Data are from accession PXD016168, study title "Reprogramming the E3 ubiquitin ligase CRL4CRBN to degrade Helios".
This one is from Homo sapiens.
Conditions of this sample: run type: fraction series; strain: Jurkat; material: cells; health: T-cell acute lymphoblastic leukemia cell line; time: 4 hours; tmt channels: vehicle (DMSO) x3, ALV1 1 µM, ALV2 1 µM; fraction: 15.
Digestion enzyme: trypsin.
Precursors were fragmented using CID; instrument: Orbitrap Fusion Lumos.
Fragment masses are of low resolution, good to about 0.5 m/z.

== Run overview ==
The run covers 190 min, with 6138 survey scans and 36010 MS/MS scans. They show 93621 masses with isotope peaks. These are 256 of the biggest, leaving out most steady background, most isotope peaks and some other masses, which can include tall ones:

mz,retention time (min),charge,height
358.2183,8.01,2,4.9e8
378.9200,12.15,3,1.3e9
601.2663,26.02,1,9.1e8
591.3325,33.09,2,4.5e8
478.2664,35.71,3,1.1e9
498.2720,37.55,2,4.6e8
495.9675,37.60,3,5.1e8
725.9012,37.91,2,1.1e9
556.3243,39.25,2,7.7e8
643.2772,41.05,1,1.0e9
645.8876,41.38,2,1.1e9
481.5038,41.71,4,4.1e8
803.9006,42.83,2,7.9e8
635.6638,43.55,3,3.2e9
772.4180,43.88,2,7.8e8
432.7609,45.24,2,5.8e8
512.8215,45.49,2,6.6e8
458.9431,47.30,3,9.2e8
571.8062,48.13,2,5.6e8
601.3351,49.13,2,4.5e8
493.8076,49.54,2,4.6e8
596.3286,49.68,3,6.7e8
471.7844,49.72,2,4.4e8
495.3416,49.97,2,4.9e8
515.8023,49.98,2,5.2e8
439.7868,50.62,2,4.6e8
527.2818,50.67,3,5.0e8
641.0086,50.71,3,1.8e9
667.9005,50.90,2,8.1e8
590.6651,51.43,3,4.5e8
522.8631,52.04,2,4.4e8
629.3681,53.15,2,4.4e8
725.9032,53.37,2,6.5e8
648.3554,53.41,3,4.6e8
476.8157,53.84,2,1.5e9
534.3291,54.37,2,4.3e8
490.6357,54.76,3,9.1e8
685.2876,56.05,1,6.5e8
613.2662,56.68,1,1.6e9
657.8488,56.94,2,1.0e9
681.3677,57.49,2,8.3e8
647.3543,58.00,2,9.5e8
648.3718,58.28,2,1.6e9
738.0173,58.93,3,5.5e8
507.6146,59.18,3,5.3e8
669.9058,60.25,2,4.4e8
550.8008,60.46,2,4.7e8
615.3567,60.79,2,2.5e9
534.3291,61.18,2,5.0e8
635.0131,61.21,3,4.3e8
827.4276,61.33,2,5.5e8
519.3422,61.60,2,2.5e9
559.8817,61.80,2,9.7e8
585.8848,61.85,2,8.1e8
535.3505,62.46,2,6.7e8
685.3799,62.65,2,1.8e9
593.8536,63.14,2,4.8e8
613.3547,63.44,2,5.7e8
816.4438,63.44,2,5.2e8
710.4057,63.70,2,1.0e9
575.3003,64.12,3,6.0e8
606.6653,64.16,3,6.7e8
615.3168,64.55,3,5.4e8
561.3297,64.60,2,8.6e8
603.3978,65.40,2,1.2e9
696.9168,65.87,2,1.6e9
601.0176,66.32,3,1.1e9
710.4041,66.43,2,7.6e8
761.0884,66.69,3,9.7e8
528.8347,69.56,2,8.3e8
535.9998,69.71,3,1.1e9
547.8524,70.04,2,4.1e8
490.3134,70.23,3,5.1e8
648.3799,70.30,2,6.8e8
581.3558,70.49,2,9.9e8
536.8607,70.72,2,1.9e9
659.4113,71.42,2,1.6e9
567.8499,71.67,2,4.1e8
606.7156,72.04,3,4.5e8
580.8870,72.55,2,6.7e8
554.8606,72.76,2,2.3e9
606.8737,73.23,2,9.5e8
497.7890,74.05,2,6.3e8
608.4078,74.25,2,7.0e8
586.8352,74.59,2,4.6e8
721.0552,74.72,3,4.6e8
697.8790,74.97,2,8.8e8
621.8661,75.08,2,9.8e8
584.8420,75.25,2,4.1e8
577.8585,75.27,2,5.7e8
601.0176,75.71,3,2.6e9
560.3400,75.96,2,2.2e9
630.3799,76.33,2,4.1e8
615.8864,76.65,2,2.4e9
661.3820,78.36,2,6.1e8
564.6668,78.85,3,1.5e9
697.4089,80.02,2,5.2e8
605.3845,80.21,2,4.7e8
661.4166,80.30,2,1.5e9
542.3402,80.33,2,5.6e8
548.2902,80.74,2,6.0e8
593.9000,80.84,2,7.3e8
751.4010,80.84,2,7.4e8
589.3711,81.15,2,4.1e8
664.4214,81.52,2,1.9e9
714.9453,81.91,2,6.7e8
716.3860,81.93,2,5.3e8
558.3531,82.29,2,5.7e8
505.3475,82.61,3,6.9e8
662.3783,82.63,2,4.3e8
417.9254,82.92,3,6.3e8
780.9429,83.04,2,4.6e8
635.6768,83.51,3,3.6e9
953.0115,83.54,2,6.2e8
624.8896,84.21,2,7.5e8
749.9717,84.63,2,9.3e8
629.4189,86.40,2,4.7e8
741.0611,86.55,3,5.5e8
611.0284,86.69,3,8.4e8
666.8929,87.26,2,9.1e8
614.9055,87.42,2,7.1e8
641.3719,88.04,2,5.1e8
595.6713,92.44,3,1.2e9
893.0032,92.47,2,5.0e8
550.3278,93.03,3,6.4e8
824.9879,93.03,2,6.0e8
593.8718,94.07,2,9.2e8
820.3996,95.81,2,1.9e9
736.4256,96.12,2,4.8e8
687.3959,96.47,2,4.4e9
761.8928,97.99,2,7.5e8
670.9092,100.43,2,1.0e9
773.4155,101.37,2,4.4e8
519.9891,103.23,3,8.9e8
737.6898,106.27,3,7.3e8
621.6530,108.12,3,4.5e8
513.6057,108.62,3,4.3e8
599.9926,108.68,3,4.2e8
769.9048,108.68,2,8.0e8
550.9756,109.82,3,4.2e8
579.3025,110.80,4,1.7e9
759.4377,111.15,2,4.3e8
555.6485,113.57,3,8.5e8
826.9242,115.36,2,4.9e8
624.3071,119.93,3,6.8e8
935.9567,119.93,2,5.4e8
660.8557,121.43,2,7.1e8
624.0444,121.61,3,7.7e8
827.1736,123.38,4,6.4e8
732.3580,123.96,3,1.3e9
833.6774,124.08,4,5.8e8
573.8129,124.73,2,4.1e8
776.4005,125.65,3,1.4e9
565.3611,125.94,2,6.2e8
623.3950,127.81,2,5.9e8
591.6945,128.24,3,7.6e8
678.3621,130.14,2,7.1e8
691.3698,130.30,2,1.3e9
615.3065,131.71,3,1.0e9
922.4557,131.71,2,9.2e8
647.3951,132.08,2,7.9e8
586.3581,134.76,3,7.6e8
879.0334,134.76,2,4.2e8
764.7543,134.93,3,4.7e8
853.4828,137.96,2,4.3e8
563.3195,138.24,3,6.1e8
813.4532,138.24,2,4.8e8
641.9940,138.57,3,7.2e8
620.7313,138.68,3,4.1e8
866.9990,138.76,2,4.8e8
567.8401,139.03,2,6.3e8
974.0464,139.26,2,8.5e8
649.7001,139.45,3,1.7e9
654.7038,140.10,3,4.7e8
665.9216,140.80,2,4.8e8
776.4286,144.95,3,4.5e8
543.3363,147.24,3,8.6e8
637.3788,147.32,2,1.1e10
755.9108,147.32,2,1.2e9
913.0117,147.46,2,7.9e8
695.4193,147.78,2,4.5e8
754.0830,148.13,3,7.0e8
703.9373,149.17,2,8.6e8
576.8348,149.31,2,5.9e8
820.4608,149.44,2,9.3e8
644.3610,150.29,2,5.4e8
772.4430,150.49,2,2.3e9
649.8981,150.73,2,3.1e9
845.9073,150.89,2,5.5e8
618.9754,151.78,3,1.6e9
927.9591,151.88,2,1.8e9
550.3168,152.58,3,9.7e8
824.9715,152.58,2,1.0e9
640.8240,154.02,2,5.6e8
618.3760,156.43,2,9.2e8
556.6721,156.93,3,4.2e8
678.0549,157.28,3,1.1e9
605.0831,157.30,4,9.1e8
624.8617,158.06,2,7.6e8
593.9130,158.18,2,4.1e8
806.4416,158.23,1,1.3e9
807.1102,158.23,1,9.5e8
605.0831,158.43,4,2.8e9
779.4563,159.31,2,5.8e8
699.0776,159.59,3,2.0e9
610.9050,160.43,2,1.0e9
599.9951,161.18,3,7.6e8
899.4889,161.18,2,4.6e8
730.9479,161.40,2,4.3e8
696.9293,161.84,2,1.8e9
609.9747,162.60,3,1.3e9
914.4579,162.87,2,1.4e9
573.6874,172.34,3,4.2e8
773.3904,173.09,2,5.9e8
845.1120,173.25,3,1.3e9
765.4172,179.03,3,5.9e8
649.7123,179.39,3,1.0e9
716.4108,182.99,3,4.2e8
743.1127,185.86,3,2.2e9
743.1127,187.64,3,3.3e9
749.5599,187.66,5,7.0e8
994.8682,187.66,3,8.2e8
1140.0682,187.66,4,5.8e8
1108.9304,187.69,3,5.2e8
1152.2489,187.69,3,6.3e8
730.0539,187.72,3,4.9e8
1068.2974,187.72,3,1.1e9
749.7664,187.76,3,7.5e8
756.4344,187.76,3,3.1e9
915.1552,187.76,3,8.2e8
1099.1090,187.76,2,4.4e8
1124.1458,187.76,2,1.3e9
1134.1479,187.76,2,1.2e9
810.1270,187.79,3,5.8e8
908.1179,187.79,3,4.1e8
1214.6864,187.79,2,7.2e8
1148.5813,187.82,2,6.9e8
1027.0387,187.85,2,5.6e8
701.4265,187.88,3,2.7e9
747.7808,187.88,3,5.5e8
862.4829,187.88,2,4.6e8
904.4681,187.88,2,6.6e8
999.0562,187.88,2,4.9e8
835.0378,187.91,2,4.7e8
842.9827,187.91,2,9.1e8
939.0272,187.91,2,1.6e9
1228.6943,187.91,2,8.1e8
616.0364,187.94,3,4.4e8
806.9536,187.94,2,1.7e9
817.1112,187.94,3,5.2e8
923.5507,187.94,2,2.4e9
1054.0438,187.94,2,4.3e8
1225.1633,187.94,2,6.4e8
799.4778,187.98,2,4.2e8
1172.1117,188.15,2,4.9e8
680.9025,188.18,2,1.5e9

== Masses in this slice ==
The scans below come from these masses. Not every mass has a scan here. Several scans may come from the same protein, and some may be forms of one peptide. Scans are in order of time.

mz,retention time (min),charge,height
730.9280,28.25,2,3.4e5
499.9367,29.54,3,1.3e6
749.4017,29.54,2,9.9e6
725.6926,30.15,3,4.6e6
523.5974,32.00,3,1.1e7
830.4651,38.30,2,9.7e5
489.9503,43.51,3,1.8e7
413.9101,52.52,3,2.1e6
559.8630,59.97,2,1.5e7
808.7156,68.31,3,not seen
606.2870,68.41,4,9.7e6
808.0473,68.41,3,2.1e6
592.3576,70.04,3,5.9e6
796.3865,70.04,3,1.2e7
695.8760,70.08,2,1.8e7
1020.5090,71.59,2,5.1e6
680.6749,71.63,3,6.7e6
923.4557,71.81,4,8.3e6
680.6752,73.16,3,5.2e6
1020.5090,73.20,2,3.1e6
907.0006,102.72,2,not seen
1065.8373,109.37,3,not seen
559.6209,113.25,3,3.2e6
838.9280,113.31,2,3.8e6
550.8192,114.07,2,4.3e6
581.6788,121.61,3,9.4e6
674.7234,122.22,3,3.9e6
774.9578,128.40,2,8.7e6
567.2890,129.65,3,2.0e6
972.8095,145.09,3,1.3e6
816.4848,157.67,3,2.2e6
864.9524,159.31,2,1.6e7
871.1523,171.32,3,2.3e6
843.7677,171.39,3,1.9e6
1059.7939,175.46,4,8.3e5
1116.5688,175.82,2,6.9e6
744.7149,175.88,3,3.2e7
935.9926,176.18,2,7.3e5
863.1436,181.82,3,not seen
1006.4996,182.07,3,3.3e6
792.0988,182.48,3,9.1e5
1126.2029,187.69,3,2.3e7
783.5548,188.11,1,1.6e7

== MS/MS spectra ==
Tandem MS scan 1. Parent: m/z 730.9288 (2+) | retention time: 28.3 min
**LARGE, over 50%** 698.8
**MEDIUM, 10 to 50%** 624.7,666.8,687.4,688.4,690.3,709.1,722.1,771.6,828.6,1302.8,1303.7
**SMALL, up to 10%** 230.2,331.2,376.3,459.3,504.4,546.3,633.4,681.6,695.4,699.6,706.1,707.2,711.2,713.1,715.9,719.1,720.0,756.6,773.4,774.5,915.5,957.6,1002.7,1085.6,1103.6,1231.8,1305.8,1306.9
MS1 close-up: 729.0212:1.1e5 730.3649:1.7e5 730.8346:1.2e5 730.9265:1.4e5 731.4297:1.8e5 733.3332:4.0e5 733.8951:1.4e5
Fragment assignments: 331.2 (b1) | 376.3 (y1) | 459.3 (b2) | 504.4 (y2) | 546.3 (b3) | 633.4 (b4) | 690.3 (b5) | 722.1 (prec-H2O(2+)) | 771.6 (y5) | 828.6 (y6) | 915.5 (y7) | 957.6 (b8) | 1002.7 (y8) | 1085.6 (b9)
Likeliest peptide: (tmt)-TQSSGPGLQK(tmt) - very strong, 99%
Protein: Centromere protein T (CENPT, Q96BT3)

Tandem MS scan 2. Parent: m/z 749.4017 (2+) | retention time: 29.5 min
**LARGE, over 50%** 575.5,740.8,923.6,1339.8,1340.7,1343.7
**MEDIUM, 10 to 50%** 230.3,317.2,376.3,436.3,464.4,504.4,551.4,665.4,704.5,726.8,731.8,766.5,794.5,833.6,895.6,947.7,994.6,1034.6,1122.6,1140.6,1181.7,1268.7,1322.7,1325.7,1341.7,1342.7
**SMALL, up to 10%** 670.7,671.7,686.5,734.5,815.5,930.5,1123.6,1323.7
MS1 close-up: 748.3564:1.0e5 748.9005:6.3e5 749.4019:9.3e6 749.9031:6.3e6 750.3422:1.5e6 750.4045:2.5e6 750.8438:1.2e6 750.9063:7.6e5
Fragment assignments: 317.2 (b1) | 376.3 (y1) | 436.3 (a2) | 464.4 (b2) | 504.4 (y2) | 551.4 (b3) | 575.5 (y3) | 665.4 (b4) | 686.5 (y4-H2O) | 704.5 (y4) | 740.8 (prec-H2O(2+)) | 766.5 (a5) | 794.5 (b5) | 815.5 (y5-H2O) | 833.6 (y5) | 895.6 (a6) | 923.6 (b6) | 930.5 (y6-NH3) | 947.7 (y6) | 994.6 (b7) | 1034.6 (y7) | 1122.6 (b8) | 1123.6 (b8 13C) | 1181.7 (y8)
Likeliest peptide: (tmt)-SFSNEEAQK(tmt) - very strong, 99%
Protein: Peptidyl-prolyl cis-trans isomerase FKBP4 (FKBP4, Q02790)

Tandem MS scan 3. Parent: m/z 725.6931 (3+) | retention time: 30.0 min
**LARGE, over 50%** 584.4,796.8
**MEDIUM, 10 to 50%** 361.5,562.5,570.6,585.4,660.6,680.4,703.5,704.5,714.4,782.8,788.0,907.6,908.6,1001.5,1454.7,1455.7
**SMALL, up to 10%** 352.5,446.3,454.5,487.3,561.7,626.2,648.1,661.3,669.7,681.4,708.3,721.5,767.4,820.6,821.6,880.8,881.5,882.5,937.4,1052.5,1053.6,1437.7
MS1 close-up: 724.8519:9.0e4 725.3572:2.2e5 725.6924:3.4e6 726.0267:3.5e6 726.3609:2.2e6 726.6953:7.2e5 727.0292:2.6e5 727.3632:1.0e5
Fragment assignments: 361.5 (y6(2+)) | 446.3 (b2) | 454.5 (y8(2+)) | 487.3 (y4) | 562.5 (y10(2+)) | 570.6 (b9(2+)) | 584.4 (y5) | 585.4 (y5 13C) | 648.1 (y12(2+)) | 680.4 (b4) | 681.4 (b4 13C) | 703.5 (y6-H2O) | 721.5 (y6) | 767.4 (b5) | 796.8 (b13(2+)) | 820.6 (y7) | 881.5 (b6) | 907.6 (y8) | 908.6 (y8 13C) | 937.4 (b16(2+)) | 1001.5 (b17(2+)) | 1052.5 (b8) | 1437.7 (b12-NH3) | 1454.7 (b12)
Likeliest peptide: (tmt)-SESFSNGNSESVHPALQR - very strong, 99%
Protein: Mitogen-activated protein kinase kinase kinase kinase 4 (MAP4K4, O95819)

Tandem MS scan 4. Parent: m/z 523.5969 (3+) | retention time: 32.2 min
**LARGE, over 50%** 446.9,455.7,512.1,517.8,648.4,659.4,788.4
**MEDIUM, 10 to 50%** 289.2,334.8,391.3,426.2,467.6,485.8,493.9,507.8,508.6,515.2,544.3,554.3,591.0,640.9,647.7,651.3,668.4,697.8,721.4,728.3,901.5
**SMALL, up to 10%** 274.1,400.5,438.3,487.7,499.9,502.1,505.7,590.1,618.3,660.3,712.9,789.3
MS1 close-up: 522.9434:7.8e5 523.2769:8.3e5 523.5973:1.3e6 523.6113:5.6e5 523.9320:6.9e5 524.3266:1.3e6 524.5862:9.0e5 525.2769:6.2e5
Fragment assignments: 289.2 (y2) | 334.8 (y5(2+)) | 391.3 (y6(2+)) | 426.2 (y3) | 455.7 (y7(2+)) | 517.8 (prec-H2O(3+)) | 544.3 (b2) | 554.3 (y4) | 640.9 (b8(2+)) | 651.3 (y5-NH3) | 659.4 (b3) | 660.3 (b3 13C) | 668.4 (y5) | 697.8 (b9(2+)) | 788.4 (b4) | 789.3 (b4 13C) | 901.5 (b5)
Likeliest peptide: (tmt)-WQDELNQHNR - very strong, 99%
Protein: Cytosolic endo-beta-N-acetylglucosaminidase (ENGASE, Q8NFI3)

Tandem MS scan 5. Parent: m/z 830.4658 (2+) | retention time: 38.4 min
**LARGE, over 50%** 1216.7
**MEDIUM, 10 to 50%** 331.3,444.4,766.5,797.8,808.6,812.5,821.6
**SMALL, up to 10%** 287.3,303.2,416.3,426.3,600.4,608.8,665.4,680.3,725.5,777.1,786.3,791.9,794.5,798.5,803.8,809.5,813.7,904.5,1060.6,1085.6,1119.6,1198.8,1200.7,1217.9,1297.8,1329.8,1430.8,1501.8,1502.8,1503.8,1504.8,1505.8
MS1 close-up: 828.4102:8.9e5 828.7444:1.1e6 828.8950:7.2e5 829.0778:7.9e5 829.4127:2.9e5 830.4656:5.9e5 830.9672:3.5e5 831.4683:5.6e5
Fragment assignments: 303.2 (a1) | 331.3 (b1) | 416.3 (a2) | 426.3 (b2-H2O) | 444.4 (b2) | 608.8 (y11(2+)) | 665.4 (y12(2+)) | 821.6 (prec-H2O(2+)) | 904.5 (y8) | 1085.6 (b8) | 1119.6 (y10) | 1198.8 (b9) | 1216.7 (y11) | 1217.9 (y11 13C) | 1297.8 (b10) | 1329.8 (y12)
Likeliest peptide: (tmt)-TIPSQNSQIVTSR - very strong, 99%
Protein: Centrosome-associated protein ALMS1 (ALMS1, Q8TCU4)

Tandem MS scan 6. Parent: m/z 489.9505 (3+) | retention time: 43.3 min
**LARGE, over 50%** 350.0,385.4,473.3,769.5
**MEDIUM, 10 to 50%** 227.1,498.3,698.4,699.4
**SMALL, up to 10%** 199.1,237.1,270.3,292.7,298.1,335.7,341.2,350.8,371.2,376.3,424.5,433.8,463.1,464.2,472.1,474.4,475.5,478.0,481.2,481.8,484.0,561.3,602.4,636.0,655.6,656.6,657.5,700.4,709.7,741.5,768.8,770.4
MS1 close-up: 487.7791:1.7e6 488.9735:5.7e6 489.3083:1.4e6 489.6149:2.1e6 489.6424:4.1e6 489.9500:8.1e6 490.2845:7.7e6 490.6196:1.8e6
Fragment assignments: 237.1 (y2(2+)) | 350.0 (b4(2+)) | 376.3 (y1) | 385.4 (b5(2+)) | 433.8 (b6(2+)) | 473.3 (y2) | 474.4 (y2 13C) | 498.3 (b7(2+)) | 561.3 (b3) | 602.4 (y3) | 698.4 (b4) | 699.4 (y4) | 700.4 (y4 13C) | 769.5 (b5)
Likeliest peptide: (tmt)-PSFHAPEPK(tmt) - very strong, 99%
Protein: Mitogen-activated protein kinase kinase kinase kinase 4 (MAP4K4, O95819)

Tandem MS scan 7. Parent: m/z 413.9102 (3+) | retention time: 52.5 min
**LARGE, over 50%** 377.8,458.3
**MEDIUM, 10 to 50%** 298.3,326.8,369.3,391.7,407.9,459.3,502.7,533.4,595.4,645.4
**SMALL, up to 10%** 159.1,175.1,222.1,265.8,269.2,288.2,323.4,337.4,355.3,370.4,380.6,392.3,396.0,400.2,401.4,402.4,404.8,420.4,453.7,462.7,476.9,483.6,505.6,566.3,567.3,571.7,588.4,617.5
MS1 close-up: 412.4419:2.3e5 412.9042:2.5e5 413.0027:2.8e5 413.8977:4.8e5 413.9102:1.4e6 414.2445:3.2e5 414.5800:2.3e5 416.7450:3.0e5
Fragment assignments: 159.1 (Imm-W) | 175.1 (y1) | 288.2 (y2) | 298.3 (y5(2+)) | 391.7 (b5(2+) or y6(2+)) | 401.4 (y3) | 407.9 (prec-H2O(3+)) | 420.4 (b6(2+)) | 458.3 (y4) | 476.9 (b7(2+)) | 533.4 (b8(2+)) | 595.4 (y5) | 645.4 (b4)
Likeliest peptide: (tmt)-SAAWHGILR - very strong, 99%
Protein: Nuclear apoptosis-inducing factor 1 (NAIF1, Q69YI7)

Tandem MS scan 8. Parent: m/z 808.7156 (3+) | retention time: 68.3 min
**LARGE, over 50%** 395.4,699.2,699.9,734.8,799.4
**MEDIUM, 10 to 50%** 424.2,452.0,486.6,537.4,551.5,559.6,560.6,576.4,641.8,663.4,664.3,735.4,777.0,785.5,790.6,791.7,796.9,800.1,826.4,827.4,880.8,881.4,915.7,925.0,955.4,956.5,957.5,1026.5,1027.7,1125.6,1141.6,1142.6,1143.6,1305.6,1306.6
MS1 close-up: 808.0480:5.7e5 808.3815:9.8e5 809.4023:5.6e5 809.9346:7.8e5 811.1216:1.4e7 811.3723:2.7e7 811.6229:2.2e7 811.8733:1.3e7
Fragment assignments: 395.4 (b5(2+)) | 424.2 (b2) | 452.0 (b6(2+)) | 537.4 (b3) | 559.6 (b8(2+)) | 576.4 (y4) | 641.8 (b9(2+)) | 663.4 (y5) | 699.2 (b10(2+)) | 734.8 (b11(2+)) | 826.4 (y6) | 880.8 (b13(2+)) | 955.4 (y7) | 1026.5 (y8) | 1141.6 (y9)
Likeliest peptide: (tmt)-GHLHDLSEYDAEYSTWNR isolated at M+2 - very strong, 99%
Protein: Splicing factor, suppressor of white-apricot homolog (SFSWAP, Q12872)

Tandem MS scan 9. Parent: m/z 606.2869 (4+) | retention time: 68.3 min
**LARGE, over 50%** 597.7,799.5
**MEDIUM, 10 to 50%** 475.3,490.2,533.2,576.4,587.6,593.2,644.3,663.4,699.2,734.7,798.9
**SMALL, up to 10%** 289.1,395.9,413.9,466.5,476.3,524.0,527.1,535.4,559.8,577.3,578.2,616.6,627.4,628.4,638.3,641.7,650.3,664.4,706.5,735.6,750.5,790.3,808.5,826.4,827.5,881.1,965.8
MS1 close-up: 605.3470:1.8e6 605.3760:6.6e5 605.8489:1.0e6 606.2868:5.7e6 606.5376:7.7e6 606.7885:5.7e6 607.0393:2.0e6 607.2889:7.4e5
Fragment assignments: 413.9 (y6(2+)) | 475.3 (y3) | 476.3 (y3 13C) | 490.2 (b11(3+)) | 533.2 (b12(3+)) | 559.8 (b8(2+)) | 576.4 (y4) | 577.3 (y4 13C) | 587.6 (b13(3+)) | 663.4 (y5) | 664.4 (y5 13C) | 699.2 (b10(2+)) | 734.7 (b11(2+)) | 798.9 (b12(2+)) | 808.5 (y6-H2O or y13-H2O(2+)) | 826.4 (y6) | 827.5 (y6 13C)
Likeliest peptide: (tmt)-GHLHDLSEYDAEYSTWNR - very strong, 99%
Protein: Splicing factor, suppressor of white-apricot homolog (SFSWAP, Q12872)

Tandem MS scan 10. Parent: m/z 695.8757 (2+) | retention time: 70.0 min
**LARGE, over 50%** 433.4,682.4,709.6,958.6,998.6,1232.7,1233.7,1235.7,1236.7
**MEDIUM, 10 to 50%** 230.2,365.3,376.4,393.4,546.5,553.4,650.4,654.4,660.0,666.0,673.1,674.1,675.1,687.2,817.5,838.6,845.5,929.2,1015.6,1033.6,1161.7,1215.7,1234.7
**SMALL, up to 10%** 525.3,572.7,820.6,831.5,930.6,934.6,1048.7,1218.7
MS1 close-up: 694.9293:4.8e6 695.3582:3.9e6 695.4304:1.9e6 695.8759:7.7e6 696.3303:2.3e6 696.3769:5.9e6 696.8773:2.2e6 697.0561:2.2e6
Fragment assignments: 365.3 (a1) | 376.4 (y1) | 393.4 (b1) | 433.4 (y2) | 525.3 (a2) | 546.5 (y3) | 553.4 (b2) | 654.4 (a3) | 682.4 (b3) | 687.2 (prec-H2O(2+)) | 709.6 (y4) | 817.5 (a4) | 820.6 (y5-H2O) | 838.6 (y5) | 845.5 (b4) | 930.6 (a5) | 958.6 (b5) | 998.6 (y6) | 1015.6 (b6)
Likeliest peptide: (tmt)-YC(cam)EYLGK(tmt) - very strong, 99%
Protein: Protein associated with UVRAG as autophagy enhancer (RUBCNL, Q9H714) (or a close relative)

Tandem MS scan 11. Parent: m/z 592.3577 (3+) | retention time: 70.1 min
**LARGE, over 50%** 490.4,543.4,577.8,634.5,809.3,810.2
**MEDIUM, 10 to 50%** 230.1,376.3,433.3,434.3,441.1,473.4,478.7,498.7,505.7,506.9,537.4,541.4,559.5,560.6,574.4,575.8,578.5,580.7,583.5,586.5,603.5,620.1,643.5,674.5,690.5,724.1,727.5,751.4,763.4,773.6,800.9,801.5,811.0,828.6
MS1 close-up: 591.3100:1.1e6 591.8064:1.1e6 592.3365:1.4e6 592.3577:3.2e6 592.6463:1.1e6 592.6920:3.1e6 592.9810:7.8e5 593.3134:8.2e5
Fragment assignments: 506.9 (b5(2+)) | 537.4 (y5) | 541.4 (b3) | 586.5 (prec-H2O(3+)) | 620.1 (b7(2+)) | 674.5 (y10(2+)) | 724.1 (y11(2+)) | 727.5 (b10(2+)) | 763.4 (y7) | 800.9 (b11(2+))
Likeliest peptide: (tmt)-VVINK(tmt)PESAGFR - very strong, 99%
Protein: Centrosome-associated protein ALMS1 (ALMS1, Q8TCU4)

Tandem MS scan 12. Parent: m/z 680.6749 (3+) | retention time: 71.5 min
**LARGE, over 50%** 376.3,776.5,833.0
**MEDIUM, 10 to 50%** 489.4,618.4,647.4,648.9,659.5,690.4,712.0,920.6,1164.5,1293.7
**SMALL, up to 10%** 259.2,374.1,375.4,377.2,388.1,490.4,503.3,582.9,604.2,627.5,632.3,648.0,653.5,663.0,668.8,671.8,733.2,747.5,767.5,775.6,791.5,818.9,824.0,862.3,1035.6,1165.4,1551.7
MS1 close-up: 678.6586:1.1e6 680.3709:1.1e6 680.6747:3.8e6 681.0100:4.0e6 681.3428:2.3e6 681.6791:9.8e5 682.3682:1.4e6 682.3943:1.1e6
Fragment assignments: 376.3 (y1) | 377.2 (y1 13C) | 489.4 (y2) | 490.4 (y2 13C) | 503.3 (y6(2+)) | 582.9 (b8(2+)) | 618.4 (y3) | 647.4 (b9(2+)) | 690.4 (b4) | 712.0 (b10(2+)) | 747.5 (y4) | 767.5 (b11-H2O(2+)) | 776.5 (b11(2+)) | 791.5 (b5) | 824.0 (b12-H2O(2+)) | 833.0 (b12(2+)) | 920.6 (b6) | 1035.6 (b7) | 1164.5 (b8) | 1165.4 (b8 13C) | 1293.7 (b9) | 1551.7 (b11)
Likeliest peptide: (tmt)-VM(ox)DVTEDEEEEIK(tmt) - very strong, 99%
Protein: Mitogen-activated protein kinase kinase kinase kinase 4 (MAP4K4, O95819) (or a close relative)

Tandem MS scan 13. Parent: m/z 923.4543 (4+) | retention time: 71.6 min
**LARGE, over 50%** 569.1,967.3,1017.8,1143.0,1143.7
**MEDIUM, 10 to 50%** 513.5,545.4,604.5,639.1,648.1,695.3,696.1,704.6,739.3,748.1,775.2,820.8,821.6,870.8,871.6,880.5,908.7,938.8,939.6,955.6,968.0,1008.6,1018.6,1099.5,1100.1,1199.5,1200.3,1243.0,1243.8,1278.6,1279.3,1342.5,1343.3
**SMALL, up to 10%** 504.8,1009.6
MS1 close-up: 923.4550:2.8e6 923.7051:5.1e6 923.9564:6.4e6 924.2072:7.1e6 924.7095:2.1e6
Fragment assignments: 504.8 (b6(2+)) | 545.4 (b2) | 569.1 (b7(2+)) | 604.5 (b8(2+)) | 648.1 (b9(2+)) | 704.6 (b10(2+)) | 748.1 (b11(2+)) | 775.2 (y13(2+)) | 871.6 (b5) | 908.7 (b14(2+)) | 938.8 (y16(2+)) | 955.6 (y8) | 967.3 (y17(2+)) | 1008.6 (b6 or y18-H2O(2+)) | 1017.8 (y18(2+)) | 1099.5 (y19(2+)) | 1143.0 (y20(2+)) | 1199.5 (y21(2+)) | 1243.0 (y22(2+)) | 1342.5 (y24(2+))
Likeliest peptide: (tmt)-EWPQTHQASISYTGPTERPPNEPEETPVQR - strong, 90%
Protein: Acylglycerol kinase, mitochondrial (AGK, Q53H12)

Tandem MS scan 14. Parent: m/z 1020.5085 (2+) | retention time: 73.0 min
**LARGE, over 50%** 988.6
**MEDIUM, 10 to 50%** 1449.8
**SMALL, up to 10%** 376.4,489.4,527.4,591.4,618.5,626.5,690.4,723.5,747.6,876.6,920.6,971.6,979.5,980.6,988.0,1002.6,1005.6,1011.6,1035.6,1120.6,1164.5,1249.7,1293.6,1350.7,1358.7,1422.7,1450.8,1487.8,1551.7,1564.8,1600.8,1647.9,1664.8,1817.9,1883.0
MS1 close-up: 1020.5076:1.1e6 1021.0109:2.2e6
The same neutral mass as scan 12, at another charge. Shared peaks include scan 12's b6, b7, b9, b11, y1, y2, y3 and y4.
Fragment assignments: 376.4 (y1) | 489.4 (y2) | 591.4 (b3) | 618.5 (y3) | 690.4 (b4) | 747.6 (y4) | 876.6 (y5) | 920.6 (b6) | 988.6 (y6-NH3) | 1005.6 (y6) | 1035.6 (b7) | 1120.6 (y7) | 1293.6 (b9) | 1350.7 (y9) | 1422.7 (b10) | 1449.8 (y10) | 1450.8 (y10 13C) | 1551.7 (b11) | 1647.9 (b12-NH3) | 1664.8 (b12)
Likeliest peptide: (tmt)-VM(ox)DVTEDEEEEIK(tmt) - very strong, 99%
Protein: Mitogen-activated protein kinase kinase kinase kinase 4 (MAP4K4, O95819) (or a close relative)

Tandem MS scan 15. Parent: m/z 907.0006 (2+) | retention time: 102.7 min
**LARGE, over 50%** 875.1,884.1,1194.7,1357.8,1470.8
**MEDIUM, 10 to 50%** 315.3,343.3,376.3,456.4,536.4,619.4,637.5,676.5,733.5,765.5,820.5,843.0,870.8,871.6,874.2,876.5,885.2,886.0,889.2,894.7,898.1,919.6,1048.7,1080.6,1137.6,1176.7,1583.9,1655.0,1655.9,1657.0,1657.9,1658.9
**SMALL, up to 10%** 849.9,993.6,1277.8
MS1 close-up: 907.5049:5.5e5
Fragment assignments: 315.3 (a1) | 343.3 (b1) | 376.3 (y1) | 456.4 (b2) | 536.4 (y2) | 619.4 (b3) | 637.5 (y3) | 676.5 (b4) | 733.5 (b5) | 765.5 (y5) | 820.5 (b6) | 876.5 (y6-H2O) | 898.1 (prec-H2O(2+)) | 919.6 (b7) | 993.6 (y7) | 1048.7 (b8) | 1080.6 (y8) | 1137.6 (y9) | 1176.7 (b10) | 1194.7 (y10) | 1277.8 (b11) | 1357.8 (y11) | 1470.8 (y12)
Likeliest peptide: (tmt)-IIYGGSVT(fo)GATC(cam)K(tmt) - strong, 90%
Protein: Triosephosphate isomerase (TPI1, P60174)

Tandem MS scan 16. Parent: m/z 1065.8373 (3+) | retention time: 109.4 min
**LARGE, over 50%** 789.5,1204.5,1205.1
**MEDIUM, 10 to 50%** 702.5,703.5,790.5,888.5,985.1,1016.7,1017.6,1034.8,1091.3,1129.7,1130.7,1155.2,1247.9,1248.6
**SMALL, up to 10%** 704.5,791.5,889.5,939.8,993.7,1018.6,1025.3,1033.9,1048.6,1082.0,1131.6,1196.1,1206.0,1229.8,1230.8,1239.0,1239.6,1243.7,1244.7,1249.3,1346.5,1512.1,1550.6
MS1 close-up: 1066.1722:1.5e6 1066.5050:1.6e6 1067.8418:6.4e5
Fragment assignments: 702.5 (y6) | 703.5 (y6 13C) | 789.5 (y7) | 790.5 (y7 13C) | 888.5 (y8 or b7-H2O) | 993.7 (b8) | 1016.7 (y9) | 1017.6 (y9 13C) | 1129.7 (y10) | 1130.7 (y10 13C) | 1196.1 (y22(2+)) | 1204.5 (b21(2+)) | 1239.6 (y23(2+)) | 1243.7 (b10) | 1247.9 (b22(2+)) | 1550.6 (b13)
Likeliest peptide: (tmt)-QESGSSTSSYSGYEGC(cam)AVLQVSPVTETR - strong, 90%
Protein: Protein associated with UVRAG as autophagy enhancer (RUBCNL, Q9H714)

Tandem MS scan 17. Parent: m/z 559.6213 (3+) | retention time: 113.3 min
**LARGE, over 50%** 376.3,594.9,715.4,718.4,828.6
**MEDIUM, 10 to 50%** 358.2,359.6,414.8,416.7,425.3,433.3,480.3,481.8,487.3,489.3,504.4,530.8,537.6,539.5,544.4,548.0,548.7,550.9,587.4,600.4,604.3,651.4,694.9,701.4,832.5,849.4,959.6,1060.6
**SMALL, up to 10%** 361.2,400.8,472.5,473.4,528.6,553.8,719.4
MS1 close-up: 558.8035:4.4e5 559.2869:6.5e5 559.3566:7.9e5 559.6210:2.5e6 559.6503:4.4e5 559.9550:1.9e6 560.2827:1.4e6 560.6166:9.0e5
Fragment assignments: 358.2 (y3-H2O or b4(2+)) | 359.6 (y6(2+)) | 376.3 (y3) | 425.3 (y7(2+)) | 480.3 (b6(2+)) | 481.8 (y8(2+)) | 487.3 (b2) | 489.3 (y4) | 537.6 (b7(2+)) | 539.5 (y9(2+)) | 553.8 (prec-H2O(3+)) | 594.9 (b8(2+)) | 600.4 (b3) | 604.3 (y5) | 651.4 (b9(2+)) | 694.9 (b10(2+)) | 701.4 (y6-NH3) | 715.4 (b4) | 718.4 (y6) | 719.4 (y6 13C) | 828.6 (b5) | 832.5 (y7-NH3) | 849.4 (y7) | 959.6 (b6)
Likeliest peptide: (tmt)-EQLDIMNDLSNR - very strong, 99%
Protein: Tripartite motif-containing protein 14 (TRIM14, Q14142)

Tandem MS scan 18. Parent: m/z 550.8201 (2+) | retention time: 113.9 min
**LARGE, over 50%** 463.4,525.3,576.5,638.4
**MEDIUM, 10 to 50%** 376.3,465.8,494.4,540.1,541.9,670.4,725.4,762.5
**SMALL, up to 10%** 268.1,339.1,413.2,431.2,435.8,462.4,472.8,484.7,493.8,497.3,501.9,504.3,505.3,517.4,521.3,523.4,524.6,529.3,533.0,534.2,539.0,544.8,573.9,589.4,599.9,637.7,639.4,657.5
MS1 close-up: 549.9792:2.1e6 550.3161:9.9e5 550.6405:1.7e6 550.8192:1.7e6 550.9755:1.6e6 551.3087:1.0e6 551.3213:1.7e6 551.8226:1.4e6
Fragment assignments: 268.1 (b3) | 339.1 (b4) | 376.3 (y1) | 463.4 (y2) | 465.8 (y6(2+)) | 494.4 (y7(2+)) | 497.3 (a5) | 525.3 (b5) | 541.9 (prec-H2O(2+)) | 576.5 (y3) | 638.4 (b6) | 639.4 (b6 13C) | 725.4 (b7) | 762.5 (y4)
Likeliest peptide: (ac)-AGPAWISK(tmt) - very strong, 99%
Protein: Isocitrate dehydrogenase [NAD] subunit alpha, mitochondrial (IDH3A, P50213)

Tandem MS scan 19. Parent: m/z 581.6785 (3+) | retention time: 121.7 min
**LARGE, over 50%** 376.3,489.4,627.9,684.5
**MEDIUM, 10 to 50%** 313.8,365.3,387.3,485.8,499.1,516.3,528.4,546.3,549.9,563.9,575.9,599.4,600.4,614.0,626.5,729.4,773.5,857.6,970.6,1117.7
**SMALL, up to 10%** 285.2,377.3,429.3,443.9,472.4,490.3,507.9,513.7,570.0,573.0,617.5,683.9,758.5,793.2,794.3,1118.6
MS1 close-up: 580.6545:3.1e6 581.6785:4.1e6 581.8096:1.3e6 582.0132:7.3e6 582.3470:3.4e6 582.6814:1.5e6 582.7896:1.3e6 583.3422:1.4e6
Fragment assignments: 313.8 (y3(2+)) | 365.3 (b4(2+)) | 376.3 (y1) | 377.3 (y1 13C) | 387.3 (y4(2+)) | 429.3 (b5(2+)) | 443.9 (y5(2+)) | 485.8 (b6(2+)) | 489.4 (y2) | 490.3 (y2 13C) | 507.9 (y6(2+)) | 575.9 (prec-H2O(3+)) | 626.5 (y3) | 627.9 (b8(2+)) | 684.5 (b9(2+)) | 729.4 (b4) | 773.5 (y4) | 857.6 (b5) | 970.6 (b6) | 1117.7 (b7) | 1118.6 (b7 13C)
Likeliest peptide: (tmt)-EIQEQLFHIK(tmt) - very strong, 99%
Protein: Protein associated with UVRAG as autophagy enhancer (RUBCNL, Q9H714)

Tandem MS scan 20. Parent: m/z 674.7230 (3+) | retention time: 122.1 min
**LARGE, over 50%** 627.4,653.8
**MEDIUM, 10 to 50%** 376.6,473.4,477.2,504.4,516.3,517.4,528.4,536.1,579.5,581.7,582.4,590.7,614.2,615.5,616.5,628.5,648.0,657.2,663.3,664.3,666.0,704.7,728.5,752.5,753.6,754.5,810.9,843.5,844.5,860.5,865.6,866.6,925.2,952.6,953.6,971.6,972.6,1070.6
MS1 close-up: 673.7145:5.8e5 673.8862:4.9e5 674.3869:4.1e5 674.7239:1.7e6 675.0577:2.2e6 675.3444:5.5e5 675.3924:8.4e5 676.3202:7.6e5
Fragment assignments: 477.2 (y8(2+)) | 516.3 (y4) | 517.4 (y4 13C) | 528.4 (b3) | 536.1 (b8(2+)) | 579.5 (b9(2+)) | 590.7 (y10(2+)) | 615.5 (y5) | 627.4 (b4) | 628.5 (b4 13C) | 648.0 (y11(2+)) | 704.7 (b11(2+)) | 728.5 (b5) | 752.5 (y6) | 810.9 (b13(2+)) | 843.5 (b6) | 844.5 (b6 13C) | 865.6 (y7) | 952.6 (y8) | 953.6 (b7-H2O) | 971.6 (b7) | 972.6 (b7 13C) | 1070.6 (b8)
Likeliest peptide: (tmt)-QGLVTDQVSLHVLVER - very strong, 99%
Protein: Centromere protein T (CENPT, Q96BT3)

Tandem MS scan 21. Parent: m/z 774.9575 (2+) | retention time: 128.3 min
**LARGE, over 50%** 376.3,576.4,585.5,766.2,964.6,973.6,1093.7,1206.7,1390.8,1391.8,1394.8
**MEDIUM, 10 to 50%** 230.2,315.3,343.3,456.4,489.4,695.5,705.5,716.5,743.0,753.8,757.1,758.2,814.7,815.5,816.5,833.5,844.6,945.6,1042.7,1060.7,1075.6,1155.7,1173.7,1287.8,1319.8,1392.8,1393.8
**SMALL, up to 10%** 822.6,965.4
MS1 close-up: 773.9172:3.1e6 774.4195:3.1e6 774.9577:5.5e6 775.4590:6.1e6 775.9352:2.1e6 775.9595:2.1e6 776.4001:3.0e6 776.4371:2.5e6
Fragment assignments: 315.3 (a1) | 343.3 (b1) | 376.3 (y1) | 456.4 (b2) | 489.4 (y2) | 576.4 (y3) | 585.5 (b3) | 705.5 (y4) | 716.5 (b4) | 766.2 (prec-H2O(2+)) | 816.5 (y5-NH3 or a5) | 833.5 (y5) | 844.6 (b5) | 945.6 (a6) | 964.6 (y6) | 965.4 (y6 13C) | 973.6 (b6) | 1042.7 (b7-H2O) | 1060.7 (b7) | 1075.6 (y7-H2O) | 1093.7 (y7) | 1155.7 (b8-H2O) | 1173.7 (b8) | 1206.7 (y8)
Likeliest peptide: (tmt)-LLEMQESIK(tmt) - very strong, 99%
Protein: Centrosomal protein of 128 kDa (CEP128, Q6ZU80)

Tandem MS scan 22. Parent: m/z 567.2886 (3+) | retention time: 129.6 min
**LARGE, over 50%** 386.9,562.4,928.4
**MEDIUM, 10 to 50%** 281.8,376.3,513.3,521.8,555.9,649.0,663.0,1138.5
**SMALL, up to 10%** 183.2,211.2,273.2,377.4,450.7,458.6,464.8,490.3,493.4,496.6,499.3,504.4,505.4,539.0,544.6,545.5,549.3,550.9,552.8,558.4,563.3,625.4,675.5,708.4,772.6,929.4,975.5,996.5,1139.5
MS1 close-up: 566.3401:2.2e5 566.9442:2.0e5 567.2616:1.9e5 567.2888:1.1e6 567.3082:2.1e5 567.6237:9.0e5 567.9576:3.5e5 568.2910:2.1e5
Fragment assignments: 281.8 (y2(2+)) | 376.3 (y1) | 377.4 (y1 13C) | 386.9 (y4(2+)) | 464.8 (b7(2+)) | 504.4 (b8-H2O(2+)) | 513.3 (b8(2+)) | 562.4 (y2) | 563.3 (y2 13C) | 663.0 (b10(2+)) | 675.5 (y3) | 772.6 (y4) | 928.4 (b7) | 929.4 (b7 13C) | 1138.5 (b9) | 1139.5 (b9 13C)
Likeliest peptide: FHMYEGYPLWK(tmt) - very strong, 99%
Protein: Purine nucleoside phosphorylase (PNP, P00491)

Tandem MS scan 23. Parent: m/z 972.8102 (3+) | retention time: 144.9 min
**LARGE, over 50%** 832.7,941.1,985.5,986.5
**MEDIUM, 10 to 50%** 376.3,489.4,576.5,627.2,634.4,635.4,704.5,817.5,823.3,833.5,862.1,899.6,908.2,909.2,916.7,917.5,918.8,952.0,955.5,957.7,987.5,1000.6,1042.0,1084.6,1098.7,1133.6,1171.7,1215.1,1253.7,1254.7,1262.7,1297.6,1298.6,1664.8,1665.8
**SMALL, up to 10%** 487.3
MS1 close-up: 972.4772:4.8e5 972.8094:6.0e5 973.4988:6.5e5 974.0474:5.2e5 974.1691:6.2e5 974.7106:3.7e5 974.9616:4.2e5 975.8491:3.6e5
Fragment assignments: 487.3 (b3) | 627.2 (y11(2+)) | 634.4 (b4) | 823.3 (b14-H2O(2+)) | 832.7 (b14(2+)) | 916.7 (b16(2+)) | 985.5 (y8) | 1084.6 (y9) | 1171.7 (a10) | 1215.1 (y22(2+))
Likeliest peptide: (tmt)-VSAFPGPADQM(ox)TDTPAVPSTFYSQR isolated at M+1 - weak, 60%
Protein: Centrosome-associated protein ALMS1 (ALMS1, Q8TCU4), if the peptide is right

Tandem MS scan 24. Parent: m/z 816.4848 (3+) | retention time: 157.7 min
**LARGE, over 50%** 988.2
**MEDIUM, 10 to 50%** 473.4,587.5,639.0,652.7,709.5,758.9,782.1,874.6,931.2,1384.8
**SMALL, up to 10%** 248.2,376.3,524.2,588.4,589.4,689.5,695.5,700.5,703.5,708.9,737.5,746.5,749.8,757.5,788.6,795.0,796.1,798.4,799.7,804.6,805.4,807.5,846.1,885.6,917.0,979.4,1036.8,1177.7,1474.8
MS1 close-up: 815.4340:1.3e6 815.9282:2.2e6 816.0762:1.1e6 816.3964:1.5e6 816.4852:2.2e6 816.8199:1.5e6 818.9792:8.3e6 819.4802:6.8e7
Fragment assignments: 376.3 (y1) | 473.4 (y2) | 587.5 (y3) | 588.4 (y3 13C) | 589.4 (b9(2+)) | 639.0 (b10(2+)) | 689.5 (b11(2+)) | 700.5 (y4) | 737.5 (b12-H2O(2+)) | 746.5 (b12(2+)) | 757.5 (y5) | 782.1 (b13(2+)) | 846.1 (b15(2+)) | 874.6 (b16(2+)) | 885.6 (y7) | 931.2 (b17(2+)) | 988.2 (b18(2+)) | 1036.8 (b19(2+)) | 1177.7 (b9) | 1474.8 (b12-NH3)
Likeliest peptide: (tmt)-HLLGVDTLVVTNAAGGLNPK(tmt) - very strong, 99%
Protein: Purine nucleoside phosphorylase (PNP, P00491)

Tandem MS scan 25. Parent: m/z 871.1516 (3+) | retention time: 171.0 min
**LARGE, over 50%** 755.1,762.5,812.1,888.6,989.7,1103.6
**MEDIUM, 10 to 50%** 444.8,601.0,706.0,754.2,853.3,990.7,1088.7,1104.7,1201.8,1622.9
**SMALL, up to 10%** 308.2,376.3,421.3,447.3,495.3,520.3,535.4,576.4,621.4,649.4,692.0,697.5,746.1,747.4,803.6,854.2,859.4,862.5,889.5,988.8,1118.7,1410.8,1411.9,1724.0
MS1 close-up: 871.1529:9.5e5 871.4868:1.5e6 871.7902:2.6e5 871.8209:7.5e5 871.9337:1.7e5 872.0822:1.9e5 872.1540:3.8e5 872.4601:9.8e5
Fragment assignments: 376.3 (y1) | 444.8 (y6(2+)) | 447.3 (y2) | 535.4 (b3) | 576.4 (y3) | 601.0 (b9(2+)) | 706.0 (b11(2+)) | 746.1 (y12-H2O(2+)) | 755.1 (y12(2+)) | 762.5 (b12(2+)) | 812.1 (y13(2+) or b13(2+)) | 862.5 (b14(2+)) | 888.6 (y6) | 889.5 (y6 13C) | 989.7 (y7) | 1088.7 (y8) | 1103.6 (b8) | 1104.7 (b8 13C) | 1118.7 (b19(2+)) | 1201.8 (y9) | 1410.8 (b11) | 1411.9 (y11) | 1622.9 (y13 or b13) | 1724.0 (b14)
Likeliest peptide: (tmt)-AAYPDLENPPLLVTPSQQ(deam)AK(tmt) - moderate, 80%; alternatively (tmt)-AAYPDLENPPLLVTPSQ(deam)QAK(tmt) - very weak, 15%
The site of the modification is ambiguous.
Protein: Arginine--tRNA ligase, cytoplasmic (RARS1, P54136)

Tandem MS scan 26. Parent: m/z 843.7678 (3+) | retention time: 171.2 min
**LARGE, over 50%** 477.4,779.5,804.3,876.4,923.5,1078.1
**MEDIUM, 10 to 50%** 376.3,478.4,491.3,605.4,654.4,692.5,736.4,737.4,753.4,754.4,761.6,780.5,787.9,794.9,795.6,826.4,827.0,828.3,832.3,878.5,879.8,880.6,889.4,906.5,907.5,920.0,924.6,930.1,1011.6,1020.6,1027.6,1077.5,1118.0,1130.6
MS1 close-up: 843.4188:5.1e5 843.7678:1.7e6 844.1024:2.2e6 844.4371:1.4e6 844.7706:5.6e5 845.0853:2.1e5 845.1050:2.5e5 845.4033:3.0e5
Fragment assignments: -
Likeliest peptide: no reliable match

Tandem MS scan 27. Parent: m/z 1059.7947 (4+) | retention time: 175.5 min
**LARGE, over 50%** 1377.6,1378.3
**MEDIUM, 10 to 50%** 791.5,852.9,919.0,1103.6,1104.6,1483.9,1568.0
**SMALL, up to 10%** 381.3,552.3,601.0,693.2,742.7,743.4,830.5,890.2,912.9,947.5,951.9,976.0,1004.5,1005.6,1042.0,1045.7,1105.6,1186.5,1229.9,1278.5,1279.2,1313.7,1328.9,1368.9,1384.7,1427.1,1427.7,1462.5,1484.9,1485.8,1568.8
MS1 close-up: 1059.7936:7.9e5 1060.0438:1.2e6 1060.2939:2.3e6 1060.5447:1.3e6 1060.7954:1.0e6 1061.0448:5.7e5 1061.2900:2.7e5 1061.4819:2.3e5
Fragment assignments: 381.3 (b6(2+)) | 743.4 (b6-H2O) | 830.5 (b7-H2O) | 947.5 (b8) | 1004.5 (b9) | 1005.6 (b9 13C) | 1045.7 (y18(2+) or y29(3+)) | 1103.6 (b10) | 1104.6 (b10 13C) | 1186.5 (y21(2+)) | 1229.9 (y22(2+)) | 1278.5 (y23(2+)) | 1313.7 (b12) | 1328.9 (y24(2+)) | 1377.6 (y25(2+)) | 1384.7 (b13) | 1427.1 (y26(2+)) | 1462.5 (y27(2+)) | 1483.9 (b14) | 1484.9 (b14 13C)
Likeliest peptide: (tmt)-ENSGSGSVGVPIAVPTPSPPSVFPGHPVQFYSMNRPASR - strong, 90%
Protein: Isoform 2 of Abl interactor 2 (ABI2, Q9NYB9-2) (or a close relative)

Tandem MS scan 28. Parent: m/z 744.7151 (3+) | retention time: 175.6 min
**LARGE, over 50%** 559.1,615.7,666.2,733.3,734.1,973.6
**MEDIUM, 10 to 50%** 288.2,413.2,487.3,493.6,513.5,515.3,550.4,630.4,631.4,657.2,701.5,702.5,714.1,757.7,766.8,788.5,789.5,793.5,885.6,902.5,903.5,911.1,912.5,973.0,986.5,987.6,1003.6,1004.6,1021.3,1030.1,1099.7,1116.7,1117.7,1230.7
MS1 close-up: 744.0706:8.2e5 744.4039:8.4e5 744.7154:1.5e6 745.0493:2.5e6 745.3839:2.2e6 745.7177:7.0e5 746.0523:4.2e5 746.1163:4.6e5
Fragment assignments: 288.2 (y2) | 487.3 (b2) | 515.3 (y4) | 559.1 (y10(2+)) | 615.7 (y11(2+) or b9(2+)) | 630.4 (y5) | 666.2 (b10(2+)) | 701.5 (y6) | 714.1 (b11-H2O(2+)) | 757.7 (b12-H2O(2+)) | 766.8 (b12(2+)) | 788.5 (y7) | 789.5 (y7 13C) | 885.6 (y8-NH3) | 902.5 (y8) | 973.0 (b16(2+)) | 986.5 (y9-NH3 or b7-NH3) | 1003.6 (y9) | 1004.6 (y9 13C) | 1099.7 (y10-NH3) | 1116.7 (y10) | 1117.7 (y10 13C)
Likeliest peptide: (tmt)-WAPDGSC(cam)ILTNSADNILR - very strong, 99%
Protein: Telomerase Cajal body protein 1 (WRAP53, Q9BUR4)

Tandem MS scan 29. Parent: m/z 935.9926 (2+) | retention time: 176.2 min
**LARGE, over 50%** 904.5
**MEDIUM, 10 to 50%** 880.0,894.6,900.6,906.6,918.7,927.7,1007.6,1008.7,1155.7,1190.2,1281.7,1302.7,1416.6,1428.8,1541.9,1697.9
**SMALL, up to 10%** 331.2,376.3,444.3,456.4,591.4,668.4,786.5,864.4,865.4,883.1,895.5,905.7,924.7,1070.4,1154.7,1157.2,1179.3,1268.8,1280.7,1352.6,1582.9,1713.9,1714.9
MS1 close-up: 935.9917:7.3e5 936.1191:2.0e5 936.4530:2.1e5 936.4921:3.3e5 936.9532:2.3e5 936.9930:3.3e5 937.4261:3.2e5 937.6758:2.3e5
Fragment assignments: 331.2 (b1) | 444.3 (b2) | 591.4 (b3) | 864.4 (y7) | 894.6 (b6) | 1007.6 (b7) | 1154.7 (b8) | 1280.7 (y11)
Likeliest peptide: (tmt)-TLFSSEIFINAEDR - strong, 90%
Protein: Centrosome-associated protein ALMS1 (ALMS1, Q8TCU4)

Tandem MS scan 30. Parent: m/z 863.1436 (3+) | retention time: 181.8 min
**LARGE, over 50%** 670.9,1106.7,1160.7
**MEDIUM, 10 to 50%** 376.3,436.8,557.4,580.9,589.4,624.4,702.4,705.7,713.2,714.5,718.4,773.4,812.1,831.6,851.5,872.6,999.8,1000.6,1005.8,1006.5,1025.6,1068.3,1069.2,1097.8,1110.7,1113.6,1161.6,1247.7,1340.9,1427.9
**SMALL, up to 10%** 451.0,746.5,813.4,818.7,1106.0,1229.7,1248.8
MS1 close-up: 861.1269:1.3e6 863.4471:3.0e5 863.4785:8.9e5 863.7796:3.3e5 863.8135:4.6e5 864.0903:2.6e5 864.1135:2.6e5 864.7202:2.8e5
Fragment assignments: 376.3 (y1) | 436.8 (b7(2+)) | 557.4 (b9(2+)) | 580.9 (y8(2+)) | 589.4 (y3) | 624.4 (y9(2+)) | 670.9 (b11(2+)) | 702.4 (b5) | 705.7 (b12-H2O(2+)) | 714.5 (b12(2+)) | 718.4 (y4) | 773.4 (b6) | 813.4 (b14(2+)) | 831.6 (y5) | 872.6 (b7) | 1000.6 (b8) | 1097.8 (b19-H2O(2+)) | 1106.7 (b19(2+)) | 1113.6 (b9) | 1160.7 (y8) | 1161.6 (y8 13C) | 1229.7 (y9-H2O) | 1247.7 (y9) | 1248.8 (y9 13C) | 1340.9 (b11) | 1427.9 (b12)
Likeliest peptide: (tmt)-AENSAAVQINLSPTMLENVK(tmt) - very strong, 99%
Protein: Transcription initiation factor TFIID subunit 4B (TAF4B, Q92750)

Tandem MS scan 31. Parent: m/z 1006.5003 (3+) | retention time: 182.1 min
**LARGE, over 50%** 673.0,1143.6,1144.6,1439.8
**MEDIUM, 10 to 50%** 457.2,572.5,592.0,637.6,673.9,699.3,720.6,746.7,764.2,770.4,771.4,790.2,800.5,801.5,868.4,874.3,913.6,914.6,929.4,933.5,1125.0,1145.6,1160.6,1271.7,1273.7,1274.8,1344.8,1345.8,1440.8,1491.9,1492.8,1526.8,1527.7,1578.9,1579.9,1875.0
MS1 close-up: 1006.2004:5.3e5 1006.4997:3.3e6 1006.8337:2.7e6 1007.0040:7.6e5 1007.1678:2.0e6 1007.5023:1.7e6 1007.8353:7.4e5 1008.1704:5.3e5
Fragment assignments: 572.5 (y10(2+)) | 637.6 (b10(2+)) | 673.0 (b11(2+)) | 699.3 (y6) | 720.6 (y13(2+)) | 764.2 (y14(2+)) | 770.4 (y7) | 771.4 (y7 13C) | 790.2 (b13(2+)) | 800.5 (b6) | 801.5 (b6 13C) | 874.3 (b15(2+)) | 913.6 (b7) | 914.6 (b7 13C) | 929.4 (y17(2+) or b16-H2O(2+)) | 933.5 (y8) | 1125.0 (b19(2+)) | 1143.6 (y10) | 1144.6 (y10 13C) | 1160.6 (b9) | 1271.7 (y11) | 1273.7 (b10) | 1344.8 (b11) | 1345.8 (b11 13C) | 1439.8 (y13) | 1440.8 (y13 13C) | 1491.9 (b12) | 1492.8 (b12 13C) | 1526.8 (y14) | 1527.7 (y14 13C) | 1578.9 (b13) | 1875.0 (b16)
Likeliest peptide: (tmt)-QGQSGIISC(cam)IAFSPAQPLYAC(cam)GSYGR - strong, 90%
Protein: Telomerase Cajal body protein 1 (WRAP53, Q9BUR4)

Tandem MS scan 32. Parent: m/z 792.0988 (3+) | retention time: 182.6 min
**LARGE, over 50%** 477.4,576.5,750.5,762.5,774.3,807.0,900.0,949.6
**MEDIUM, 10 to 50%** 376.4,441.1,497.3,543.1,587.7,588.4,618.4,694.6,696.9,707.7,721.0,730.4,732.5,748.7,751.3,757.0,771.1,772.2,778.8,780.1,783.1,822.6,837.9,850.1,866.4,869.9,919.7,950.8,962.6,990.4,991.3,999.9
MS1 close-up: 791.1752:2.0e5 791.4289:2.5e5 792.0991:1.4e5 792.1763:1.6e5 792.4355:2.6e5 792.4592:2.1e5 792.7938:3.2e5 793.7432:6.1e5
Fragment assignments: 376.4 (y1) | 441.1 (b6(2+)) | 477.4 (y2) | 497.3 (b7(2+)) | 576.5 (y3) | 750.5 (b11(2+)) | 762.5 (y4) | 807.0 (b12(2+)) | 900.0 (b13(2+)) | 949.6 (b14(2+)) | 991.3 (b15-H2O(2+)) | 999.9 (b15(2+))
Likeliest peptide: (tmt)-QSHLANIFEDDIWVTK(tmt) - very strong, 98%
Protein: Protein FAM200A (FAM200A, Q8TCP9)

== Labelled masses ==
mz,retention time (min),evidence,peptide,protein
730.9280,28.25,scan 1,(tmt)-TQSSGPGLQK(tmt),CENPT
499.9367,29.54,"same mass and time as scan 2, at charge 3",(tmt)-SFSNEEAQK(tmt),FKBP4
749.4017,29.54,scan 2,(tmt)-SFSNEEAQK(tmt),FKBP4
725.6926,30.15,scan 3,(tmt)-SESFSNGNSESVHPALQR,MAP4K4
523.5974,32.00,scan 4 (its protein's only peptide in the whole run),(tmt)-WQDELNQHNR,ENGASE (rests on one peptide)
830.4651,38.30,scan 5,(tmt)-TIPSQNSQIVTSR,ALMS1
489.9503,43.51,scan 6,(tmt)-PSFHAPEPK(tmt),MAP4K4
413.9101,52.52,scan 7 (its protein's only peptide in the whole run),(tmt)-SAAWHGILR,NAIF1 (rests on one peptide)
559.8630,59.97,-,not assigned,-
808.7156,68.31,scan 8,(tmt)-GHLHDLSEYDAEYSTWNR isolated at M+2,SFSWAP
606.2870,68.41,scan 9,(tmt)-GHLHDLSEYDAEYSTWNR,SFSWAP
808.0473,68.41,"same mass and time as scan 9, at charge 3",(tmt)-GHLHDLSEYDAEYSTWNR,SFSWAP
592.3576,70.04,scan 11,(tmt)-VVINK(tmt)PESAGFR,ALMS1
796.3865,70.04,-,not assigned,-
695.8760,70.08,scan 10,(tmt)-YC(cam)EYLGK(tmt),RUBCNL (or a close relative)
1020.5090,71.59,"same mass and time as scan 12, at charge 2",(tmt)-VM(ox)DVTEDEEEEIK(tmt),MAP4K4 (or a close relative)
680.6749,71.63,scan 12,(tmt)-VM(ox)DVTEDEEEEIK(tmt),MAP4K4 (or a close relative)
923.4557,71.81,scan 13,(tmt)-EWPQTHQASISYTGPTERPPNEPEETPVQR,AGK
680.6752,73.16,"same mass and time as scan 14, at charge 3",(tmt)-VM(ox)DVTEDEEEEIK(tmt),MAP4K4 (or a close relative)
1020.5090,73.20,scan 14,(tmt)-VM(ox)DVTEDEEEEIK(tmt),MAP4K4 (or a close relative)
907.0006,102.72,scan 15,(tmt)-IIYGGSVT(fo)GATC(cam)K(tmt),TPI1
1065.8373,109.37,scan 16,(tmt)-QESGSSTSSYSGYEGC(cam)AVLQVSPVTETR,RUBCNL
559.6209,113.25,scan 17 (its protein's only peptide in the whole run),(tmt)-EQLDIMNDLSNR,TRIM14 (rests on one peptide)
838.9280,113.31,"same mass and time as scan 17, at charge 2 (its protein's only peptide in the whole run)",(tmt)-EQLDIMNDLSNR,TRIM14 (rests on one peptide)
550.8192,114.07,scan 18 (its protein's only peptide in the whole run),(ac)-AGPAWISK(tmt),IDH3A (rests on one peptide)
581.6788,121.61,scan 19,(tmt)-EIQEQLFHIK(tmt),RUBCNL
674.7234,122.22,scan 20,(tmt)-QGLVTDQVSLHVLVER,CENPT
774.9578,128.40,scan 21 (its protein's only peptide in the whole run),(tmt)-LLEMQESIK(tmt),CEP128 (rests on one peptide)
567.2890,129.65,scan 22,FHMYEGYPLWK(tmt),PNP
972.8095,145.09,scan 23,(tmt)-VSAFPGPADQM(ox)TDTPAVPSTFYSQR isolated at M+1 (uncertain),"ALMS1, if the peptide is right"
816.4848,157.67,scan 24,(tmt)-HLLGVDTLVVTNAAGGLNPK(tmt),PNP
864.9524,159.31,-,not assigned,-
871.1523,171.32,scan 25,(tmt)-AAYPDLENPPLLVTPSQQ(deam)AK(tmt) (site uncertain),RARS1
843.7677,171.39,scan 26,not assigned,-
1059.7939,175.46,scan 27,(tmt)-ENSGSGSVGVPIAVPTPSPPSVFPGHPVQFYSMNRPASR,ABI2 (or a close relative)
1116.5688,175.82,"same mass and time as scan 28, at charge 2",(tmt)-WAPDGSC(cam)ILTNSADNILR,WRAP53
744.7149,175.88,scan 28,(tmt)-WAPDGSC(cam)ILTNSADNILR,WRAP53
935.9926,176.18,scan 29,(tmt)-TLFSSEIFINAEDR,ALMS1
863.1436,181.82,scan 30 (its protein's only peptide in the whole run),(tmt)-AENSAAVQINLSPTMLENVK(tmt),TAF4B (rests on one peptide)
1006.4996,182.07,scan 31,(tmt)-QGQSGIISC(cam)IAFSPAQPLYAC(cam)GSYGR,WRAP53
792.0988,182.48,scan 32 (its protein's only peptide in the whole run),(tmt)-QSHLANIFEDDIWVTK(tmt),FAM200A (rests on one peptide)
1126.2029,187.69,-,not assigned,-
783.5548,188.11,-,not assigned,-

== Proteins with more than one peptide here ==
- Scans 1 and 20: 2 peptides of Centromere protein T (CENPT, Q96BT3). These scans cover residues 277-286 and 522-537 of its 561 residues.
- Scans 3, 6, 12 and 14: 3 peptides of Mitogen-activated protein kinase kinase kinase kinase 4 (MAP4K4, O95819). These scans cover residues 55-67, 549-557 and 600-617 of its 1239 residues. 1 of the peptides could also come from a close relative.
- Scans 5, 11 and 29: 3 peptides of Centrosome-associated protein ALMS1 (ALMS1, Q8TCU4). These scans cover residues 2231-2242, 3144-3156 and 3212-3225 of its 4168 residues. Scan 23 may belong here too.
- Scans 10, 16 and 19: 3 peptides of Protein associated with UVRAG as autophagy enhancer (RUBCNL, Q9H714). These scans cover residues 262-289, 451-457 and 524-533 of its 662 residues. 1 of the peptides could also come from a close relative.
- Scans 22 and 24: 2 peptides of Purine nucleoside phosphorylase (PNP, P00491). These scans cover residues 85-95 and 104-123 of its 289 residues.
- Scans 28 and 31: 2 peptides of Telomerase Cajal body protein 1 (WRAP53, Q9BUR4). These scans cover residues 177-194 and 322-347 of its 548 residues.